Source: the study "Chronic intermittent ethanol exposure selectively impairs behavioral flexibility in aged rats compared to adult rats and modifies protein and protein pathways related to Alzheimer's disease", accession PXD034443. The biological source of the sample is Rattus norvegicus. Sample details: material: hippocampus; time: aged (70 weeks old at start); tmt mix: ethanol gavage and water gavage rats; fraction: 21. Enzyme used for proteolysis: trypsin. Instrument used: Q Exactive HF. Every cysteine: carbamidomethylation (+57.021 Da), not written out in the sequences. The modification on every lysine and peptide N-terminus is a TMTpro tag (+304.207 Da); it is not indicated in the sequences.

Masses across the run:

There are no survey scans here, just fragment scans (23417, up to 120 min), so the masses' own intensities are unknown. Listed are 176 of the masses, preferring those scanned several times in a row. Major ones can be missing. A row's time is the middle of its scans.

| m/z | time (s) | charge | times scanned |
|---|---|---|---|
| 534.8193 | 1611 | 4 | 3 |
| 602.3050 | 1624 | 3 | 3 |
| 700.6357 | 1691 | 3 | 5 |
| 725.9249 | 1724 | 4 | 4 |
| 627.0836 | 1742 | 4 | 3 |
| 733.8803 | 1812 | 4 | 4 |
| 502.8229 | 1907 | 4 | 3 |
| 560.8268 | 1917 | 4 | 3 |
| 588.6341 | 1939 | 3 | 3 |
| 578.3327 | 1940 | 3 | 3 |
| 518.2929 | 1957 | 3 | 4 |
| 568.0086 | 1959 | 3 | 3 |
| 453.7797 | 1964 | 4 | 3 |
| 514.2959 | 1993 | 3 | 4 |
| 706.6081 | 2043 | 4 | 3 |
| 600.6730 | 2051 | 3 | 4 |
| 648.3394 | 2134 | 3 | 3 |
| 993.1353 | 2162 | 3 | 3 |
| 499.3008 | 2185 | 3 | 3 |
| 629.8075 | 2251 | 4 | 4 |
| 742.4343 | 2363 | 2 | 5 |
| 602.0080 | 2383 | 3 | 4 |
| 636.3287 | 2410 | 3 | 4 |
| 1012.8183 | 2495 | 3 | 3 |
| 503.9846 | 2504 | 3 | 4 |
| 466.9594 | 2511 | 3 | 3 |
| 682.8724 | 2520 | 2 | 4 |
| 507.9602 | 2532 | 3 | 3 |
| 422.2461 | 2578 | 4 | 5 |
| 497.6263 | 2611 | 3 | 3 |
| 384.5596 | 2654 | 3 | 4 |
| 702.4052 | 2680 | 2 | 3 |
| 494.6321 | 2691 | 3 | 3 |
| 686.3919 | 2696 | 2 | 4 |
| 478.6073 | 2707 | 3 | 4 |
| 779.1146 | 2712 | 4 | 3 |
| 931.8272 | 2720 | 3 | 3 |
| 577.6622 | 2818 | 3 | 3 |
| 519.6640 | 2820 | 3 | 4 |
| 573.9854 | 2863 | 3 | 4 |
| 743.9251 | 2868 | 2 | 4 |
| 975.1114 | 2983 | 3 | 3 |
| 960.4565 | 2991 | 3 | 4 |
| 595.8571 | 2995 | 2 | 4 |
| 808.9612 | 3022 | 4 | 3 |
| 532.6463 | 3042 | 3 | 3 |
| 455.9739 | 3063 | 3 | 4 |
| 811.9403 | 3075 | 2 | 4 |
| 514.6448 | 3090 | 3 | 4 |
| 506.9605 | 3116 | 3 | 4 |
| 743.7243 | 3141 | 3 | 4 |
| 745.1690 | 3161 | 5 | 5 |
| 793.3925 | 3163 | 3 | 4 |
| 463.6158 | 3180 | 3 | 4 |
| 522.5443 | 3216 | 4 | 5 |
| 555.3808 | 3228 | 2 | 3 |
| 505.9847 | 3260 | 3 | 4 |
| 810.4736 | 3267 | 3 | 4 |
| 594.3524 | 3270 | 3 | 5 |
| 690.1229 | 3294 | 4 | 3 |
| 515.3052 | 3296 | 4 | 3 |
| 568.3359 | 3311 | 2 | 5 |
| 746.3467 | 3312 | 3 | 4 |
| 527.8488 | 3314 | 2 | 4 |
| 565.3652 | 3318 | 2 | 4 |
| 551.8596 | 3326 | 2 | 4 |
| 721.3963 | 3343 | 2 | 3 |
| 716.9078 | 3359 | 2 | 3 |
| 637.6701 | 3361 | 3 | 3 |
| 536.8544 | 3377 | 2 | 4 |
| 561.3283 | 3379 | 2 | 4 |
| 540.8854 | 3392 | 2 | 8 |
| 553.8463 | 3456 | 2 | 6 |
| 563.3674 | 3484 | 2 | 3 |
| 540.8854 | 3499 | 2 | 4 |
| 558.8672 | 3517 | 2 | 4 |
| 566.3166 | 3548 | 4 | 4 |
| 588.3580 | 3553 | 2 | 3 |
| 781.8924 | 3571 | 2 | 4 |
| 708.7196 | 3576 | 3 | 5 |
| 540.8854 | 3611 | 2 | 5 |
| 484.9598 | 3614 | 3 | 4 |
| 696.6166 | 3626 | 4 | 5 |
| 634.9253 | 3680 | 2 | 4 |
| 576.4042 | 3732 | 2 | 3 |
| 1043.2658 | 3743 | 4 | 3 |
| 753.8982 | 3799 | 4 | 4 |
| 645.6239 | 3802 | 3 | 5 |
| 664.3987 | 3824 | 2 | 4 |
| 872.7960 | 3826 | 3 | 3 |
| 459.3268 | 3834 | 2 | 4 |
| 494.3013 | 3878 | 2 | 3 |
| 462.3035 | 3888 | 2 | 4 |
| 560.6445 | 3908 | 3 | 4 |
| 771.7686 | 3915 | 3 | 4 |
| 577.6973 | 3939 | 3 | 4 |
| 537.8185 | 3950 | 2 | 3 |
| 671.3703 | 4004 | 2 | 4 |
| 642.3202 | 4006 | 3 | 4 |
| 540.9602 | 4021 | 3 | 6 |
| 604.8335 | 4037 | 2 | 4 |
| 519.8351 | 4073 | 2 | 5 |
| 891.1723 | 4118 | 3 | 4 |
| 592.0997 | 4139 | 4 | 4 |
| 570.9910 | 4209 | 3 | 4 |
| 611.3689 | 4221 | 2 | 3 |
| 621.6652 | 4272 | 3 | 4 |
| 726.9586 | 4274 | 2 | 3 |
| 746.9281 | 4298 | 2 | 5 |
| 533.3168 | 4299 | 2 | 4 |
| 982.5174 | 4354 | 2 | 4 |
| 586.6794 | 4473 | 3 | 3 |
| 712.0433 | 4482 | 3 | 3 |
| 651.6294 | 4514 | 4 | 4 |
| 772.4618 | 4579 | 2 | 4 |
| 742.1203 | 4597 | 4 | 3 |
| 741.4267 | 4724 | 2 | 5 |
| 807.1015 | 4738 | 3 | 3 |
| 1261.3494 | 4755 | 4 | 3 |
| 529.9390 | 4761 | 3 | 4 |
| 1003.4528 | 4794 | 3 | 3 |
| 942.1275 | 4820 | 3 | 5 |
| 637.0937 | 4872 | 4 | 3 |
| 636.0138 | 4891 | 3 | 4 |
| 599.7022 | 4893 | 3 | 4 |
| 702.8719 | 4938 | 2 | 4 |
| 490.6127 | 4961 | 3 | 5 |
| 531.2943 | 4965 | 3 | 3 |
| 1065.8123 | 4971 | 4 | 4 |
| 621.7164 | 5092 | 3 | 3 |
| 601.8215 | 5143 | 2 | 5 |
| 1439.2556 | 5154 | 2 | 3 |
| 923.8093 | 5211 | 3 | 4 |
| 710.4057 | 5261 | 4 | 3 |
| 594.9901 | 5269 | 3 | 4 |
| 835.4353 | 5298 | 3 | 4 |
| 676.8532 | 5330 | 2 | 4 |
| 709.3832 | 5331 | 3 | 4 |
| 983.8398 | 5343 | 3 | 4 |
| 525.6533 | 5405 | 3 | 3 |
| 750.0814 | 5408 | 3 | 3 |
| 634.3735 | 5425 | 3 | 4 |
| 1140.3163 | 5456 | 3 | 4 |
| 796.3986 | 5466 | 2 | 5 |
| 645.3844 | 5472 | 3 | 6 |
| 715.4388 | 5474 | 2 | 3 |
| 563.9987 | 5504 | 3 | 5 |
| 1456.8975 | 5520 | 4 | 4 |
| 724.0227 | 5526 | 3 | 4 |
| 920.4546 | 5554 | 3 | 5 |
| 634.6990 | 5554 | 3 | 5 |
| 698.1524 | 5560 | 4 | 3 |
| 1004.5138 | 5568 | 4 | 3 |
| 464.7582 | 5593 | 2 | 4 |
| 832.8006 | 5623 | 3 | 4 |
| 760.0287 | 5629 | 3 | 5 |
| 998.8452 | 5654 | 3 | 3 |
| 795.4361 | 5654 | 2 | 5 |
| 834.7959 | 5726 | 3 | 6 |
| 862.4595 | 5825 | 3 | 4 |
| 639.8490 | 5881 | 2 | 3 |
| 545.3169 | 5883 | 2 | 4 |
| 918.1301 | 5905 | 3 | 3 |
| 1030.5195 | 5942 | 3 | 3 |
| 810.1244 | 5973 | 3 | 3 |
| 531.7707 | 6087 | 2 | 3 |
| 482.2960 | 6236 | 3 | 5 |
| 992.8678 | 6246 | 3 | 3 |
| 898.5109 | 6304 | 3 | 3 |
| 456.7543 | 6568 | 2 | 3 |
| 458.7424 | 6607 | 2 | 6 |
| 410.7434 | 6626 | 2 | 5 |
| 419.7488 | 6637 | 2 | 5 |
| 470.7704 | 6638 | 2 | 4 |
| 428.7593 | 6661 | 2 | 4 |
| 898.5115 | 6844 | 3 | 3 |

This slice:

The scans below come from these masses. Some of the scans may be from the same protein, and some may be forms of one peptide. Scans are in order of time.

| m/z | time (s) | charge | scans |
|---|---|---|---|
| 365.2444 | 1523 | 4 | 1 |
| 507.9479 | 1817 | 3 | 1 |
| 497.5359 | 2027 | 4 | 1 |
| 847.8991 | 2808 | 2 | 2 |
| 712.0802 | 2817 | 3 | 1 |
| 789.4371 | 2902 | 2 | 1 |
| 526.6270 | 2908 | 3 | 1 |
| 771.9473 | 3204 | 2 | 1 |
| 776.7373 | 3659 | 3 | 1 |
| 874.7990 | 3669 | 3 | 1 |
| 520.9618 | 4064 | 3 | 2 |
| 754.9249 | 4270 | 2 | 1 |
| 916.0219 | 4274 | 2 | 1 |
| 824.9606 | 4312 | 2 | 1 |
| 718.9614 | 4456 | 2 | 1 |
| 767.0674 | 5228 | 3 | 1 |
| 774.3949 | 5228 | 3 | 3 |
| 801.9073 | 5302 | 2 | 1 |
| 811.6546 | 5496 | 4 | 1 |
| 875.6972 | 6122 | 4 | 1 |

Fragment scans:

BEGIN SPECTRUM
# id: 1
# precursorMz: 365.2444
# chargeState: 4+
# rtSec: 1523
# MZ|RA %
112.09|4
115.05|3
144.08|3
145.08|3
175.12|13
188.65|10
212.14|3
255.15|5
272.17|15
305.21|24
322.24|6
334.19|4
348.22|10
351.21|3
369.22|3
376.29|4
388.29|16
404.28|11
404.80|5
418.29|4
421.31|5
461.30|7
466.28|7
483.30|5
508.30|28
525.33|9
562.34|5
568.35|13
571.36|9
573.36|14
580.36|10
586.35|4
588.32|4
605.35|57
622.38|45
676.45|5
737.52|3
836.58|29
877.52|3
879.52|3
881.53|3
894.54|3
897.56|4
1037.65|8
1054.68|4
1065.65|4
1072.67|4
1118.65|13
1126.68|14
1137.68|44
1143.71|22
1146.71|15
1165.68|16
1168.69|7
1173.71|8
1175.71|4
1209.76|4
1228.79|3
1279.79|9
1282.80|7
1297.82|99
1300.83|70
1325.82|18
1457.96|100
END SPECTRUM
Likeliest peptide: VKPPRPR, 0.99
Identified fragments: immonium R-NH3 (112.09), y1 (175.12), y2-NH3 (255.15), y2 (272.17), cleaved tag (305.21), internal PPR (351.21), a1 (376.29), b1 (404.28), y4-NH3 (508.30), y4 (525.33), y5-NH3 (605.35), y5 (622.38), b2 (836.58), y6-NH3 (1037.65), y6 (1054.68), parent (1457.96)

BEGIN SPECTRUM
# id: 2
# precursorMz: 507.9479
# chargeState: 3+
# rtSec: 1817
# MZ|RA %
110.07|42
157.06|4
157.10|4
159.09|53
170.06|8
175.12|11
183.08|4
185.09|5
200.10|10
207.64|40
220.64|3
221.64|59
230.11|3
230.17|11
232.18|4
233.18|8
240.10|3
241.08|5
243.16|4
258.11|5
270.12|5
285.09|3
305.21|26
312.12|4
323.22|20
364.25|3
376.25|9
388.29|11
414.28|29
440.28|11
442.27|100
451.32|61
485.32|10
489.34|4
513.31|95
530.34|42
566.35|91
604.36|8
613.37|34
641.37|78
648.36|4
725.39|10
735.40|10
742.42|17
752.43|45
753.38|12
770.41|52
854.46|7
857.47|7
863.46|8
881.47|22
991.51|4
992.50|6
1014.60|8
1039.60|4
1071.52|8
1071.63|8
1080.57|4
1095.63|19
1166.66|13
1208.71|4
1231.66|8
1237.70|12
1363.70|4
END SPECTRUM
Likeliest peptide: HAQEWDK, 0.99
Identified fragments: immonium H (110.07), immonium W (159.09), internal AQ (200.10), b1^2+ (221.64), internal QE-CO (230.11), internal QE-H2O (240.10), internal QE (258.11), cleaved tag (305.21), a1 (414.28), b1 (442.27), y1 (451.32), a2 (485.32), b2 (513.31), y2 (566.35), a3 (613.37), b3 (641.37), y3-NH3 (735.40), a4 (742.42), y3 (752.43), b4-NH3 (753.38), b4 (770.41), y4-H2O (863.46), y4 (881.47), y5-H2O (991.51), y5-NH3 (992.50), b6 (1071.52), y6 (1080.57)

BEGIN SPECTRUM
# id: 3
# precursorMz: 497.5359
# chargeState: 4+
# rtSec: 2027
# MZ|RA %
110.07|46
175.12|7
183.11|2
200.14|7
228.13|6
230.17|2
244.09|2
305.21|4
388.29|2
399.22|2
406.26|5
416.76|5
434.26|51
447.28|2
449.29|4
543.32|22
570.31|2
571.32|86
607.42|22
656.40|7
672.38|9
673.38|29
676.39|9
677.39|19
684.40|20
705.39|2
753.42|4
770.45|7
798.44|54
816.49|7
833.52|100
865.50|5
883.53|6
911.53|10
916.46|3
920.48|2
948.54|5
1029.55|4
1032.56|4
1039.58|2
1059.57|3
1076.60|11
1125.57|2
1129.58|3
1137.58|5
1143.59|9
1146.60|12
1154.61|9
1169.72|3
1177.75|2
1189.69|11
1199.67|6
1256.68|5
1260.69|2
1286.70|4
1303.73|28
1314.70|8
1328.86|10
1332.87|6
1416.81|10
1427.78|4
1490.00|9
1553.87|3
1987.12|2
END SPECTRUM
Likeliest peptide: EHLNIQDPEKR, 0.99
Identified fragments: immonium H (110.07), y1 (175.12), internal LN-CO (200.14), internal LN (228.13), internal QD (244.09), cleaved tag (305.21), a1 (406.26), b1 (434.26), a2 (543.32), b2 (571.32), y2 (607.42), a3 (656.40), b3 (684.40), a4 (770.45), b4 (798.44), y4-NH3 (816.49), y4 (833.52), a5 (883.53), b5 (911.53), y5 (948.54), b6 (1039.58), y6-NH3 (1059.57), y6 (1076.60), b7-NH3 (1137.58), b7 (1154.61), y7 (1189.69), y8-NH3 (1286.70), y8 (1303.73), y9 (1416.81), y10 (1553.87), parent (1987.12)

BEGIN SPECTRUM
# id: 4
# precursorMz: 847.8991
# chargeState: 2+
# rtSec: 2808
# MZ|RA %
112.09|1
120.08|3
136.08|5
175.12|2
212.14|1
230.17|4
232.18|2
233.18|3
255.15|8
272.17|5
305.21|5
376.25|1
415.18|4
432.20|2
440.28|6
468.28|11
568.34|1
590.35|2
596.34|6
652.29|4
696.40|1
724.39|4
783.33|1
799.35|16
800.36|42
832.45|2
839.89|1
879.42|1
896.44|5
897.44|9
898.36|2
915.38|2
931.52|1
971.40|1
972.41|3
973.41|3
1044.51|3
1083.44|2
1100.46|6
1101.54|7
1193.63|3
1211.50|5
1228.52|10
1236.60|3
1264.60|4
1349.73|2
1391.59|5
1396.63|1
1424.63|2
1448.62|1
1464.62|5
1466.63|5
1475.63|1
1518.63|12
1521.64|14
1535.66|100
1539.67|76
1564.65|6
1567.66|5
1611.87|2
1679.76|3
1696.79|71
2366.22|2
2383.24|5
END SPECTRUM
Likeliest peptide: YQQGDFGYCPR, 0.99
Identified fragments: immonium R-NH3 (112.09), immonium F (120.08), immonium Y (136.08), y1 (175.12), y2-NH3 (255.15), y2 (272.17), cleaved tag (305.21), y3-NH3 (415.18), y3 (432.20), a1 (440.28), b1 (468.28), a2 (568.34), b2 (596.34), y5 (652.29), a3 (696.40), b3 (724.39), y6 (799.35), b5-NH3 (879.42), b5 (896.44), y8 (971.40)

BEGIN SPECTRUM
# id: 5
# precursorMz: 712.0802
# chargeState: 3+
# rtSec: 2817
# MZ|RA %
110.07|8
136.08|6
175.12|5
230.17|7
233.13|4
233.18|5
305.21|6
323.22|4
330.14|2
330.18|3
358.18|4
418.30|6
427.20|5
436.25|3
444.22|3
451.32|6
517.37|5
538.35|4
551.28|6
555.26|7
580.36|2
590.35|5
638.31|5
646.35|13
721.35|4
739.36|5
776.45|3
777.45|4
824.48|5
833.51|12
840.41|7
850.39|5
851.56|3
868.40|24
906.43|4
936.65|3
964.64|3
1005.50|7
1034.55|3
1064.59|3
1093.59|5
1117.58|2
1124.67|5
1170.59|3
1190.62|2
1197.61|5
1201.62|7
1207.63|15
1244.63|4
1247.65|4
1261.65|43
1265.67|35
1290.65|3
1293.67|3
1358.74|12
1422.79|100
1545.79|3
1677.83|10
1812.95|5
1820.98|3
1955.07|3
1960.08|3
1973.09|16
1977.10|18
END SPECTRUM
Likeliest peptide: KNICWGTQSK, 0.85; else anything else, 0.15
Identified fragments: cleaved tag (305.21), y1 (451.32), y2 (538.35), y5 (824.48), b2 (851.56), a3 (936.65), b3 (964.64), b4 (1124.67), y7 (1170.59), y8-H2O (1265.67)

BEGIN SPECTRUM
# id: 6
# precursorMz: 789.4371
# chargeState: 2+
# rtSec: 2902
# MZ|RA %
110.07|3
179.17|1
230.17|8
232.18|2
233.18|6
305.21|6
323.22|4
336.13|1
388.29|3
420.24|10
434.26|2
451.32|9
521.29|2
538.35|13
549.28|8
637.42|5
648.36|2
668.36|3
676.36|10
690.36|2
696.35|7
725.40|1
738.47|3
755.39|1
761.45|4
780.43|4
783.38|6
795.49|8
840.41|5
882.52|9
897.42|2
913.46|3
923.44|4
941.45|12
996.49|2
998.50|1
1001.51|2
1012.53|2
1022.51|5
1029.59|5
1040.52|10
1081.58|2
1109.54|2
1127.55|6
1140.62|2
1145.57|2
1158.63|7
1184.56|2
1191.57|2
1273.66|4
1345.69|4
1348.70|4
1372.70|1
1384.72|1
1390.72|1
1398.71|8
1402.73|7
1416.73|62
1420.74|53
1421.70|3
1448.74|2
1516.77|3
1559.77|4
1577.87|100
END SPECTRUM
Likeliest peptide: DEFSGTVSK, 0.99
Identified fragments: cleaved tag (305.21), b1 (420.24), y1 (451.32), a2 (521.29), y2 (538.35), b2 (549.28), y3 (637.42), a3 (668.36), b3 (696.35), y4 (738.47), a4 (755.39), parent-H2O^2+ (780.43), b4 (783.38), y5 (795.49), b5 (840.41), y6 (882.52), a6 (913.46), b6-H2O (923.44), b6 (941.45), a7 (1012.53), b7-H2O (1022.51), y7 (1029.59), b7 (1040.52), b8-H2O (1109.54), b8 (1127.55), y8-H2O (1140.62), y8 (1158.63), parent (1577.87)

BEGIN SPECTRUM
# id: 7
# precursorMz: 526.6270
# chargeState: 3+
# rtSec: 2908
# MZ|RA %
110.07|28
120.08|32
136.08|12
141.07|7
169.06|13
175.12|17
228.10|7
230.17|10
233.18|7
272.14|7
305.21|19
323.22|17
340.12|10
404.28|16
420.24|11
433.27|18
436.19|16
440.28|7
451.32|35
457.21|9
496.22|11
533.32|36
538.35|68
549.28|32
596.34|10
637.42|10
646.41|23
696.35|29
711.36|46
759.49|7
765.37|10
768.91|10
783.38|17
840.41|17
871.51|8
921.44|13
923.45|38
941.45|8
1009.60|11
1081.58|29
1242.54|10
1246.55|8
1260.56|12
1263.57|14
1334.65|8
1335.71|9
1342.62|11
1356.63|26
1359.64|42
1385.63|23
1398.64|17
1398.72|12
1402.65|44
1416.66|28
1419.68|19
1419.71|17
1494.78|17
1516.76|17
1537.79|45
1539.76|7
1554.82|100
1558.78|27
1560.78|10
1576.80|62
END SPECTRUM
The same neutral mass as scan 6, in a different charge state and at about the same time. Shared peaks include that scan's b2, b3, b4, b5, b6, y1, y2 and y3.
Likeliest peptide: DEFSGTVSK, 0.99
Identified fragments: immonium F (120.08), cleaved tag (305.21), b1 (420.24), y1 (451.32), y2 (538.35), b2 (549.28), y3 (637.42), b3 (696.35), b4-H2O (765.37), b4 (783.38), b5 (840.41), b6-H2O (923.45), b6 (941.45)

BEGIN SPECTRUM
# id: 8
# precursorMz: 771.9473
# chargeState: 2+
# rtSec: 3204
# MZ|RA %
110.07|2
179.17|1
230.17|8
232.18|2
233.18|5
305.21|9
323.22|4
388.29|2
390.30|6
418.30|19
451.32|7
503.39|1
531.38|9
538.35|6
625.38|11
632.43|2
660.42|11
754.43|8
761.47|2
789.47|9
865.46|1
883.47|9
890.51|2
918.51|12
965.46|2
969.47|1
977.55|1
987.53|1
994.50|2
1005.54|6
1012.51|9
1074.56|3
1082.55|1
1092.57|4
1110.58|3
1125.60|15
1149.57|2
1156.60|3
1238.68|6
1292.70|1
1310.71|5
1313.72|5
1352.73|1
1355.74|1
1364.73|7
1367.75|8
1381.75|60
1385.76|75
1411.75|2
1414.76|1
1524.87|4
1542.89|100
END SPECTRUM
Likeliest peptide: LLEEESSK, 0.99
Identified fragments: cleaved tag (305.21), a1 (390.30), b1 (418.30), y1 (451.32), a2 (503.39), b2 (531.38), y2 (538.35), y3 (625.38), a3 (632.43), b3 (660.42), y4 (754.43), a4 (761.47), b4 (789.47), y5-H2O (865.46), y5 (883.47), a5 (890.51), b5 (918.51), a6 (977.55), b6-H2O (987.53), y6-H2O (994.50), b6 (1005.54), y6 (1012.51), b7-H2O (1074.56), b7 (1092.57), y7 (1125.60), parent (1542.89)

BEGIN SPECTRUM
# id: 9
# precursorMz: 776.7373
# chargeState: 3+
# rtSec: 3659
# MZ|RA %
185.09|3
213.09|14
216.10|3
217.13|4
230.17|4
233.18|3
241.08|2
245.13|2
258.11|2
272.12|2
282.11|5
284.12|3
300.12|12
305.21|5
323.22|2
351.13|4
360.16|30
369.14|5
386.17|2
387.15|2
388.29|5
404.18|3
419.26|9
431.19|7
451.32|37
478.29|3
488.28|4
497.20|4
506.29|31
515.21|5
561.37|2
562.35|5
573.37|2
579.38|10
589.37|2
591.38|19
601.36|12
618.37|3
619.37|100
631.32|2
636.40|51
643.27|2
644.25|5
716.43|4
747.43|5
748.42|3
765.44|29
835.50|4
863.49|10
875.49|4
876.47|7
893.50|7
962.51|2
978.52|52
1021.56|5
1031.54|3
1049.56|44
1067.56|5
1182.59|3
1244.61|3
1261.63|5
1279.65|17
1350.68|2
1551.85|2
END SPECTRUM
Likeliest peptide: NSLPFDAPDSSQEGQK, 0.99
Identified fragments: internal PD-CO (185.09), internal PD (213.09), internal SQ (216.10), internal PF-CO (217.13), internal PF (245.13), internal QE (258.11), internal PDS-H2O (282.11), internal DAP (284.12), internal PDS (300.12), cleaved tag (305.21), internal PFD (360.16), internal PDSS (387.15), b1 (419.26), internal PFDA (431.19), y1 (451.32), a2 (478.29), b2-H2O (488.28), b2 (506.29), internal PDSSQ (515.21), y2-H2O (561.37), y2-NH3 (562.35), y2 (579.38), a3 (591.38), b3-H2O (601.36), b3 (619.37), y9-H2O^2+ (631.32), y3 (636.40), internal PFDAPD (643.27), internal PDSSQE (644.25), b4 (716.43), y4-H2O (747.43), y4-NH3 (748.42), y4 (765.44), a5 (835.50), b5 (863.49), y5-H2O (875.49), y5-NH3 (876.47), y5 (893.50), b6 (978.52), a7 (1021.56), b7 (1049.56), y7 (1067.56), y8 (1182.59), b9-NH3 (1244.61), b9 (1261.63), y9 (1279.65), y10 (1350.68)

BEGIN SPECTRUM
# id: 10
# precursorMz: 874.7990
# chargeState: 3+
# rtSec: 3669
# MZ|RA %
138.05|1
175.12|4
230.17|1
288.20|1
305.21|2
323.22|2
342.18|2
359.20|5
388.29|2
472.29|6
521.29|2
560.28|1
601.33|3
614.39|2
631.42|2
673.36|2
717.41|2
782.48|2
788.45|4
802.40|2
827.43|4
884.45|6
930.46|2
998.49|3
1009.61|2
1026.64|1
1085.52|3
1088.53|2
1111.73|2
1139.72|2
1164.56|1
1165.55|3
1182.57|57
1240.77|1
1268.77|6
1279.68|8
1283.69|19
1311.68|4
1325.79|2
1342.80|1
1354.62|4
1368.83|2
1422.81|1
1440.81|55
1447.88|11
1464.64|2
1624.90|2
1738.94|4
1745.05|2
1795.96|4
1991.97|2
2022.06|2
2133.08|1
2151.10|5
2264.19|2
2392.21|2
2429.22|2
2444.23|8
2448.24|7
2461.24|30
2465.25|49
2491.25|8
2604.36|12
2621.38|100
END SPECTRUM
Likeliest peptide: GLRPALGGLEGDPSNGPEELPSR, 0.99
Identified fragments: y1 (175.12), cleaved tag (305.21), y3-NH3 (342.18), y3 (359.20), y4 (472.29), y5 (601.33), b3-NH3 (614.39), b3 (631.42), b5-NH3 (782.48), y7 (827.43), y8 (884.45), y9 (998.49), b8-NH3 (1009.61), b8 (1026.64), y10 (1085.52), a9 (1111.73), b9 (1139.72), y11-H2O (1164.56), y11-NH3 (1165.55), y11 (1182.57), a10 (1240.77), b10 (1268.77), b11 (1325.79), y13 (1354.62), b12-H2O (1422.81), b12 (1440.81), b14 (1624.90), b15 (1738.94), b16 (1795.96), y20 (1991.97), b18 (2022.06), b19-H2O (2133.08), b19 (2151.10), b20 (2264.19)

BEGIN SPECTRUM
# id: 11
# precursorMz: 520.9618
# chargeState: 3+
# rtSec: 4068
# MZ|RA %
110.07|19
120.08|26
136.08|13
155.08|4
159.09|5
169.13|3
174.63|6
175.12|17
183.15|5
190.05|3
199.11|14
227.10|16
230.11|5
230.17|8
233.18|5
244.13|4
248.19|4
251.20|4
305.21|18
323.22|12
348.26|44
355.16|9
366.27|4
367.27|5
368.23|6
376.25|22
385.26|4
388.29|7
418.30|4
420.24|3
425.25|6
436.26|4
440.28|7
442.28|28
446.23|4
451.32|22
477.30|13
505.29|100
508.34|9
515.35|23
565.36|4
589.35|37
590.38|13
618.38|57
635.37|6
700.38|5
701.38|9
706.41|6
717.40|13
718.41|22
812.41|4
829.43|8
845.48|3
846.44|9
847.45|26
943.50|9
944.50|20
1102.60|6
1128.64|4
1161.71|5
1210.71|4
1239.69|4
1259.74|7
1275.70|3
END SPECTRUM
Likeliest peptide: AEIPEQFGPIR, 0.99
Identified fragments: immonium F (120.08), internal GP (155.08), y1 (175.12), internal PE-CO (199.11), internal PE (227.10), cleaved tag (305.21), a1 (348.26), internal PEQ (355.16), y3-NH3 (368.23), b1 (376.25), y3 (385.26), y4-NH3 (425.25), y4 (442.28), a2 (477.30), b2 (505.29), y5 (589.35), a3 (590.38), b3 (618.38), y6-NH3 (700.38), y6 (717.40), y7 (846.44), y8 (943.50)

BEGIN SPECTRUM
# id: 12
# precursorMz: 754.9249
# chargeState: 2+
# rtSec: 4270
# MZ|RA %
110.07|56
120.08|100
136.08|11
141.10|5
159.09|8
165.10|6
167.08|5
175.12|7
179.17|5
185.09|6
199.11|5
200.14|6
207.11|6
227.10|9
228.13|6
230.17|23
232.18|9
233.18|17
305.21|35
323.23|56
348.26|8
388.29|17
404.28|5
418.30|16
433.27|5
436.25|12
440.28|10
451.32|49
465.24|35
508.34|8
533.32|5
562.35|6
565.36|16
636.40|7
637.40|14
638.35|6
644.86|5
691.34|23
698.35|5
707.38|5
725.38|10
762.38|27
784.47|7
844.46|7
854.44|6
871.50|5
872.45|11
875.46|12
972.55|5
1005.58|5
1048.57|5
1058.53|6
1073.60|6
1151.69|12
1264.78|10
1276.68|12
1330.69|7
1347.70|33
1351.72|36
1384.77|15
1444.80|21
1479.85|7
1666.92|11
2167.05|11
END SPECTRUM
Likeliest peptide: MTTSFWK, 0.99
Identified fragments: immonium F (120.08), immonium W (159.09), cleaved tag (305.21), b1 (436.25), y1 (451.32), y2 (637.40), b3 (638.35), b4-H2O (707.38), b4 (725.38), y3 (784.47), a5 (844.46), b5-H2O (854.44), y4 (871.50), b5 (872.45), y5 (972.55), b6 (1058.53), y6 (1073.60)

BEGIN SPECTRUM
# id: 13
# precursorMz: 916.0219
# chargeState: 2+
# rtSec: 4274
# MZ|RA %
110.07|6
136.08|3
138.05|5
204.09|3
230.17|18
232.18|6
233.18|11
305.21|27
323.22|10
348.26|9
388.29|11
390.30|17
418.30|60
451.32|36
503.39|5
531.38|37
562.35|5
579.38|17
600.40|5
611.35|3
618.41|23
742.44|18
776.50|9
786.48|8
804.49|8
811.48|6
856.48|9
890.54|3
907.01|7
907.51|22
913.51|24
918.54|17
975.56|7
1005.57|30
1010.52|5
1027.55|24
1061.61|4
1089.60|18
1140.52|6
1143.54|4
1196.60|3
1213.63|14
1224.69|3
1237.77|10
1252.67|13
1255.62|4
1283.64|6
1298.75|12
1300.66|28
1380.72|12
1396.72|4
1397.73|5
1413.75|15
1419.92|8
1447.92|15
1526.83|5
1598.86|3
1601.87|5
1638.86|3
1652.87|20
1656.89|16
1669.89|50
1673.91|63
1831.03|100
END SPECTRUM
Likeliest peptide: LISWNGNYQK, 0.99
Identified fragments: immonium Y (136.08), cleaved tag (305.21), a1 (390.30), b1 (418.30), y1 (451.32), a2 (503.39), b2 (531.38), y2-NH3 (562.35), y2 (579.38), b3-H2O (600.40), b3 (618.41), y3 (742.44), a4 (776.50), b4-H2O (786.48), b4 (804.49), y4 (856.48), a5 (890.54), parent-H2O^2+ (907.01), parent-NH3^2+ (907.51), y5 (913.51), b5 (918.54), b6 (975.56), y6-NH3 (1010.52), y6 (1027.55), a7 (1061.61), b7 (1089.60), y7-NH3 (1196.60), y7 (1213.63), b8 (1252.67), y8-NH3 (1283.64), y8 (1300.66), b9 (1380.72), y9-NH3 (1396.72), y9-NH3 13C (1397.73), y9 (1413.75), parent (1831.03)
Probable co-eluting peptide: AATGISKPLPPVPPSICK, 3+, precursor 915.89. Ions: y2 (611.35), y6 (1005.57), b7 (1237.77), y9 (1298.75), b9 (1447.92)

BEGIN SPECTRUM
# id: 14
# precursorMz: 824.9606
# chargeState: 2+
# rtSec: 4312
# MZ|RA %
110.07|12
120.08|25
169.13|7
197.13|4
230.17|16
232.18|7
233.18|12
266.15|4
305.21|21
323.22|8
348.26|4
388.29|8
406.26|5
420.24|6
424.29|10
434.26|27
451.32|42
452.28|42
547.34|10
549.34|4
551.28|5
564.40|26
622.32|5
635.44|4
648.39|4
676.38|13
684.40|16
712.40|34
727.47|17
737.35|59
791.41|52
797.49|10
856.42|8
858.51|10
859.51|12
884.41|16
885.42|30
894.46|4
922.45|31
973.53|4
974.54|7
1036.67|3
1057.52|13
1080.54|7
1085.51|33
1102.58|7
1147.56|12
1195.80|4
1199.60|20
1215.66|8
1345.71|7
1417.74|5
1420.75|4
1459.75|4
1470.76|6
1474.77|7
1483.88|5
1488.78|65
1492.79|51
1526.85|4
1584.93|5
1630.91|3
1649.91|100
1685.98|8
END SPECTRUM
Likeliest peptide: ELEDMYLK, 0.99
Identified fragments: cleaved tag (305.21), a1 (406.26), b1 (434.26), y1 (451.32), b2 (547.34), y2 (564.40), a3 (648.39), b3 (676.38), y3 (727.47), b4 (791.41), y4 (858.51), a5 (894.46), b5 (922.45), y5 (973.53), a6 (1057.52), b6 (1085.51), y6 (1102.58), y7 (1215.66)

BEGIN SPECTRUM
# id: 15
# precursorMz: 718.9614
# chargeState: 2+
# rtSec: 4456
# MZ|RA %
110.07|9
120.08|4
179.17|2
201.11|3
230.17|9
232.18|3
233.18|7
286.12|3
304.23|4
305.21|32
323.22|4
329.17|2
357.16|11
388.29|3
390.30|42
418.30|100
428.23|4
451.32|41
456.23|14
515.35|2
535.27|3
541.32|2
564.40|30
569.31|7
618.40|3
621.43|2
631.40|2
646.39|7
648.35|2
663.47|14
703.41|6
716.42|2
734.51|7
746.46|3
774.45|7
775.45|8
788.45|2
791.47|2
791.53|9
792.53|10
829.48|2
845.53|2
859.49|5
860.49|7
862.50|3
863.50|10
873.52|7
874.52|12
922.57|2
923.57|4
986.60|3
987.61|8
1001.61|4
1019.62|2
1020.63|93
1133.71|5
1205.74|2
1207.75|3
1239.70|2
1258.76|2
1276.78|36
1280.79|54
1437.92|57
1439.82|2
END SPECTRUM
Likeliest peptide: LPMGAVIK, 0.99
Identified fragments: internal PMG (286.12), cleaved tag (305.21), internal PMGA (357.16), a1 (390.30), b1 (418.30), y1 (451.32), internal PMGAV (456.23), b2 (515.35), y2 (564.40), internal PMGAVI (569.31), a3 (618.40), b3 (646.39), y3 (663.47), b4 (703.41), y4 (734.51), a5 (746.46), b5 (774.45), y5 (791.53), a6 (845.53), b6 (873.52), y6 (922.57), b7 (986.60), y7 (1019.62)

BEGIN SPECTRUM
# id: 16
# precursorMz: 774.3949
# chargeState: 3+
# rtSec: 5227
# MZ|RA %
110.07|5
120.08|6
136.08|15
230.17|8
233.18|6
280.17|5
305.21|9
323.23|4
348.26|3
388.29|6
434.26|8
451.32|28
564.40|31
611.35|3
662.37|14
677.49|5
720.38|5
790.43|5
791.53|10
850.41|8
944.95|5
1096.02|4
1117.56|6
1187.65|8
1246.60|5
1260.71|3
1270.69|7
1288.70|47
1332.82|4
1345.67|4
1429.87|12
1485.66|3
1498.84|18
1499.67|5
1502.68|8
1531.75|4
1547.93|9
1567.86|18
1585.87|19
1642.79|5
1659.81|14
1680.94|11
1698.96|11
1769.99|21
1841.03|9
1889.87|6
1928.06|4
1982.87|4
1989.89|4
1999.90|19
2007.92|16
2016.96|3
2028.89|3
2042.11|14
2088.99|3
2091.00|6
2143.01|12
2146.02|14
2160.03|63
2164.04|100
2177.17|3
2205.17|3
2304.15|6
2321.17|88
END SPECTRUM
Likeliest peptide: ELDQWVEQLNECK, carrying a sodium ion in place of a proton (+21.982 Da) at an undetermined site, 0.40; else anything else, 0.60
Identified fragments: cleaved tag (305.21), b1 (434.26), y1 (451.32), y2 (611.35), b3 (662.37), b4 (790.43), y6 (1117.56), y7 (1246.60), y8 (1345.67), y9 (1531.75), y10-NH3 (1642.79), y10 (1659.81), parent (2321.17)

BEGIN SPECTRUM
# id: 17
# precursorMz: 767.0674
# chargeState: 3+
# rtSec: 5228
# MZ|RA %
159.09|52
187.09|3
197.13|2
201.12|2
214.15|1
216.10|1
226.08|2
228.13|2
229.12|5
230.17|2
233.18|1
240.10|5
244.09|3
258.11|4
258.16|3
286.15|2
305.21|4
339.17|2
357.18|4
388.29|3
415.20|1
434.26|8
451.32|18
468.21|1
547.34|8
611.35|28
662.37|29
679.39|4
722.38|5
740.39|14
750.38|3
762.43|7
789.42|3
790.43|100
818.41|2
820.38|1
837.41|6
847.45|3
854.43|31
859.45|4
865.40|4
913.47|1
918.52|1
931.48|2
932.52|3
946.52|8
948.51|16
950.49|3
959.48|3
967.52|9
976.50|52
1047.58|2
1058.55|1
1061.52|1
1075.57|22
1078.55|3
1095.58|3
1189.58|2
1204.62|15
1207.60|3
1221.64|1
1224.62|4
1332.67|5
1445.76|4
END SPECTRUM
Likeliest peptide: ELDQWVEQLNECK, 0.99
Identified fragments: immonium W (159.09), internal LD-CO (201.12), internal DQ-CO (216.10), internal LN (228.13), internal LD (229.12), internal EQ-H2O (240.10), internal DQ (244.09), internal EQ (258.11), internal WV-CO (258.16), internal WV (286.15), cleaved tag (305.21), internal LDQ (357.18), internal WVE (415.20), b1 (434.26), y1 (451.32), b2 (547.34), y2 (611.35), b3 (662.37), y3-H2O (722.38), y3 (740.39), a4 (762.43), b4 (790.43), y4-NH3 (837.41), y4 (854.43), a5 (948.51), y5-NH3 (950.49), b5-NH3 (959.48), y5 (967.52), b5 (976.50), a6 (1047.58), b6-NH3 (1058.55), b6 (1075.57), y6-NH3 (1078.55), y6 (1095.58), b7 (1204.62), y7-NH3 (1207.60), y7 (1224.62), b8 (1332.67), b9 (1445.76)

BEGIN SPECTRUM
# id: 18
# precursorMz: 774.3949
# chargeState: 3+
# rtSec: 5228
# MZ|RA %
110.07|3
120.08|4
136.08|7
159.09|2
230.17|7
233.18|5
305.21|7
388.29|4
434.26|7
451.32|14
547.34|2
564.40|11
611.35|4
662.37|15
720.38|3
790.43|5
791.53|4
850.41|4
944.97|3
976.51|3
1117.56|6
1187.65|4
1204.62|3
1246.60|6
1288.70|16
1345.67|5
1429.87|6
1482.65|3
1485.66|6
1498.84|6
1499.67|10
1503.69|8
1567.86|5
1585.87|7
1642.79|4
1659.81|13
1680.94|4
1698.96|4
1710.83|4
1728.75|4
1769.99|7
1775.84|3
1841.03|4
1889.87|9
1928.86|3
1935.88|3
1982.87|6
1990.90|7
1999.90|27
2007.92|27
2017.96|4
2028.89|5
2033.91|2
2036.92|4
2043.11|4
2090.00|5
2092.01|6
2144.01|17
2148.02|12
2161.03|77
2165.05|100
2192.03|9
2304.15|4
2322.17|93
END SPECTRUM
Likeliest peptide: unknown

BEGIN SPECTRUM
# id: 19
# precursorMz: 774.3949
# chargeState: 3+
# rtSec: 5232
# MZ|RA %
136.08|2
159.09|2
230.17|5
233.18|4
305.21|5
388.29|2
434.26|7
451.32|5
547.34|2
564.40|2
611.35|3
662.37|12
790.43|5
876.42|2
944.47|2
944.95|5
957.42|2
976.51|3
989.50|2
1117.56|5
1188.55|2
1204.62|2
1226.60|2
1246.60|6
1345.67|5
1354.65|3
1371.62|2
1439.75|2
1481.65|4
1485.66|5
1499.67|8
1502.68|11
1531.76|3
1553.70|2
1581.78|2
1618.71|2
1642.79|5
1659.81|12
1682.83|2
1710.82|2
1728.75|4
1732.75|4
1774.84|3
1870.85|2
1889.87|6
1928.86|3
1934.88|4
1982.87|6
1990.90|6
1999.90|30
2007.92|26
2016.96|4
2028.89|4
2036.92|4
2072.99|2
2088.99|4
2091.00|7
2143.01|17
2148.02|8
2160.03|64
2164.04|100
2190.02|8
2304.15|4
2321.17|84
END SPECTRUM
Likeliest peptide: none found

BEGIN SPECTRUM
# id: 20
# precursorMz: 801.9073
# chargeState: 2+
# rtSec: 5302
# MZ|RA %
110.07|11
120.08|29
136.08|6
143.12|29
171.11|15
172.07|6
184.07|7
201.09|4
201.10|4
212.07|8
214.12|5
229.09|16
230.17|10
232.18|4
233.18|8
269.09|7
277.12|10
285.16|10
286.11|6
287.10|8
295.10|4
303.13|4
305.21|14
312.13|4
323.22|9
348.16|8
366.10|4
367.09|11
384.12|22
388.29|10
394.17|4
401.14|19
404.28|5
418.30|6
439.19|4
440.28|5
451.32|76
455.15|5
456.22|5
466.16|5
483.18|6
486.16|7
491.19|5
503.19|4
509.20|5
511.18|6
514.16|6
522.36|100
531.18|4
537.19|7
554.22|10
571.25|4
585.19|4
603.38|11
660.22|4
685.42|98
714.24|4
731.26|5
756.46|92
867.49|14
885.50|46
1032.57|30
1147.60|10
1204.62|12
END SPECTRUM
Likeliest peptide: not identified

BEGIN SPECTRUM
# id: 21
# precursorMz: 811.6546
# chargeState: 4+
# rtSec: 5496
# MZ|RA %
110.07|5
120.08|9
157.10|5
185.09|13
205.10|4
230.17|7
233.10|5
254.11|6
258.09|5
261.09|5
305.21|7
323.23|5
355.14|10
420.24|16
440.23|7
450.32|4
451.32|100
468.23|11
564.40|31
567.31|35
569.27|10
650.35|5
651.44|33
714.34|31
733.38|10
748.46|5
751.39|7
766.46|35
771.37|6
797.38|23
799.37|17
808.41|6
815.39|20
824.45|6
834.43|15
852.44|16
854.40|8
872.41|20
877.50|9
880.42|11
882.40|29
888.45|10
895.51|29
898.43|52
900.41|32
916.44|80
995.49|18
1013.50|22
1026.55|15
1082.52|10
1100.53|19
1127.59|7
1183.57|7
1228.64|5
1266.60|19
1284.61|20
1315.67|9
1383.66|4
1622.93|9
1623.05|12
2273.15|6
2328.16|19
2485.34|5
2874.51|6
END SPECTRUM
Likeliest peptide: DFM[+15.9949]TTPPCITTETISTTMEN[+0.9840]SLK, 0.99
Identified fragments: immonium F (120.08), internal TM-CO (205.10), internal TM (233.10), internal PC (258.09), internal ME (261.09), cleaved tag (305.21), internal PPC (355.14), b1 (420.24), y1 (451.32), internal PPCI (468.23), y2 (564.40), b2 (567.31), internal PPCIT (569.27), b3-CH4SO (650.35), y3 (651.44), b3 (714.34), y4-H2O (748.46), b4-CH4SO (751.39), y4 (766.46), b4-H2O (797.38), b4 (815.39), b5-CH4SO (852.44), y5-H2O (877.50), a5 (888.45), y5 (895.51), b5-H2O (898.43), b5 (916.44), b6-H2O (995.49), b6 (1013.50), y6 (1026.55), y7 (1127.59), y8 (1228.64), y9 (1315.67), b9 (1383.66), y18 (2328.16)

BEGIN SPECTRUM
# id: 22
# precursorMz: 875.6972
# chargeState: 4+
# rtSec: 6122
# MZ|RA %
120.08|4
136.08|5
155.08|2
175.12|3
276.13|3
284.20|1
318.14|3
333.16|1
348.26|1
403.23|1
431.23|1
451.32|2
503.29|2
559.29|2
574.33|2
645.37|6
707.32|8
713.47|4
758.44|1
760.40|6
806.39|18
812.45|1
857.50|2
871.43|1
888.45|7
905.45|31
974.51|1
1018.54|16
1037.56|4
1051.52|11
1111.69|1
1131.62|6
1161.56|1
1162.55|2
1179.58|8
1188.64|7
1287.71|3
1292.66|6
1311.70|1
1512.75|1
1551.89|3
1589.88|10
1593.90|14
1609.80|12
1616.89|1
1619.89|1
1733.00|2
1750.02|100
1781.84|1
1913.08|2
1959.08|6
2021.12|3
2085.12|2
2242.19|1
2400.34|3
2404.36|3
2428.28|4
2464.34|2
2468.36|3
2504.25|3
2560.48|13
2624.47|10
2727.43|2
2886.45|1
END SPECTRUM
Likeliest peptide: DGDDVVILGVFQGVGDPGYLQYQDAANTLR, 0.99
Identified fragments: immonium F (120.08), immonium Y (136.08), internal PG (155.08), y1 (175.12), internal FQ (276.13), internal ILG (284.20), internal PGY (318.14), internal FQG (333.16), internal PGYL (431.23), y4 (503.29), internal PGYLQ (559.29), y5 (574.33), y6 (645.37), b4 (707.32), y7 (760.40), b5 (806.39), y8 (888.45), b6 (905.45), b7 (1018.54), y9 (1051.52), b8 (1131.62), y10-H2O (1161.56), y10-NH3 (1162.55), y10 (1179.58), b9 (1188.64), b10 (1287.71), y11 (1292.66), y13 (1512.75), y14 (1609.80), y16 (1781.84)

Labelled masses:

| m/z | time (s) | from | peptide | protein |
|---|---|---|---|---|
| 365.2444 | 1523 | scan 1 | VKPPRPR | Epb41l1 |
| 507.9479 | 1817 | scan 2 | HAQEWDK | Maoa |
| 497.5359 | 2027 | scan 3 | EHLNIQDPEKR | Vipas39 |
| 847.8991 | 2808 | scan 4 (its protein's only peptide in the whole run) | YQQGDFGYCPR | Csnk2b (rests on one peptide) |
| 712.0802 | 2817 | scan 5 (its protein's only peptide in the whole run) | KNICWGTQSK | Mrps30 (rests on one peptide) |
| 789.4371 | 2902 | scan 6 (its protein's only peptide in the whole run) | DEFSGTVSK | Ston2 (rests on one peptide) |
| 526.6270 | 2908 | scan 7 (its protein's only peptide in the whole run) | DEFSGTVSK | Ston2 (rests on one peptide) |
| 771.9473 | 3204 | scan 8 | LLEEESSK | Swap70 |
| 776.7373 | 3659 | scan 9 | NSLPFDAPDSSQEGQK | Hycc2 |
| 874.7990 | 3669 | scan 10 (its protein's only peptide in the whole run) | GLRPALGGLEGDPSNGPEELPSR | Rftn1 (rests on one peptide) |
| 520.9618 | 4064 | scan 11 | AEIPEQFGPIR | Eml1 |
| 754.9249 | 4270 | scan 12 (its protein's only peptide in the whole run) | MTTSFWK | Mrpl35 (rests on one peptide) |
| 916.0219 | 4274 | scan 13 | LISWNGNYQK | Eml1 |
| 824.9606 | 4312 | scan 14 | ELEDMYLK | Swap70 |
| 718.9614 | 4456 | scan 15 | LPMGAVIK | Maoa |
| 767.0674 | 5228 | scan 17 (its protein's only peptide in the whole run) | ELDQWVEQLNECK | Ppp2cb (rests on one peptide) |
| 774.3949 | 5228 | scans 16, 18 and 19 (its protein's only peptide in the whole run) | ELDQWVEQLNECK and a sodium ion in place of a proton (+21.982 Da), position not fixed by the fragments (only a guess) | Ppp2cb, if the peptide is right (rests on one peptide) |
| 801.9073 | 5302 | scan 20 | unassigned | - |
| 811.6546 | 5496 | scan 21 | DFM[+15.9949]TTPPCITTETISTTMEN[+0.9840]SLK | Epb41l1 |
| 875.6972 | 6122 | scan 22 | DGDDVVILGVFQGVGDPGYLQYQDAANTLR | Pdia4 |

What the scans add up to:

- Scans 1 and 21: 2 peptides of Band 4.1-like protein 1 (Epb41l1, Q9WTP0). These scans cover residues 568-574 and 737-759 of its 879 residues.
- Scans 2 and 15: 2 peptides of Amine oxidase [flavin-containing] A (Maoa, P21396). These scans cover residues 148-154 and 298-305 of its 526 residues.
- Scans 8 and 14: 2 peptides of Switching B-cell complex subunit SWAP70 (Swap70, D3ZRE7). These scans cover residues 457-464 and 489-496 of its 621 residues.
- Scans 11 and 13: 2 peptides of Echinoderm microtubule-associated protein-like 1 (Eml1, Q4V8C3). These scans cover residues 483-492 and 496-506 of its 814 residues.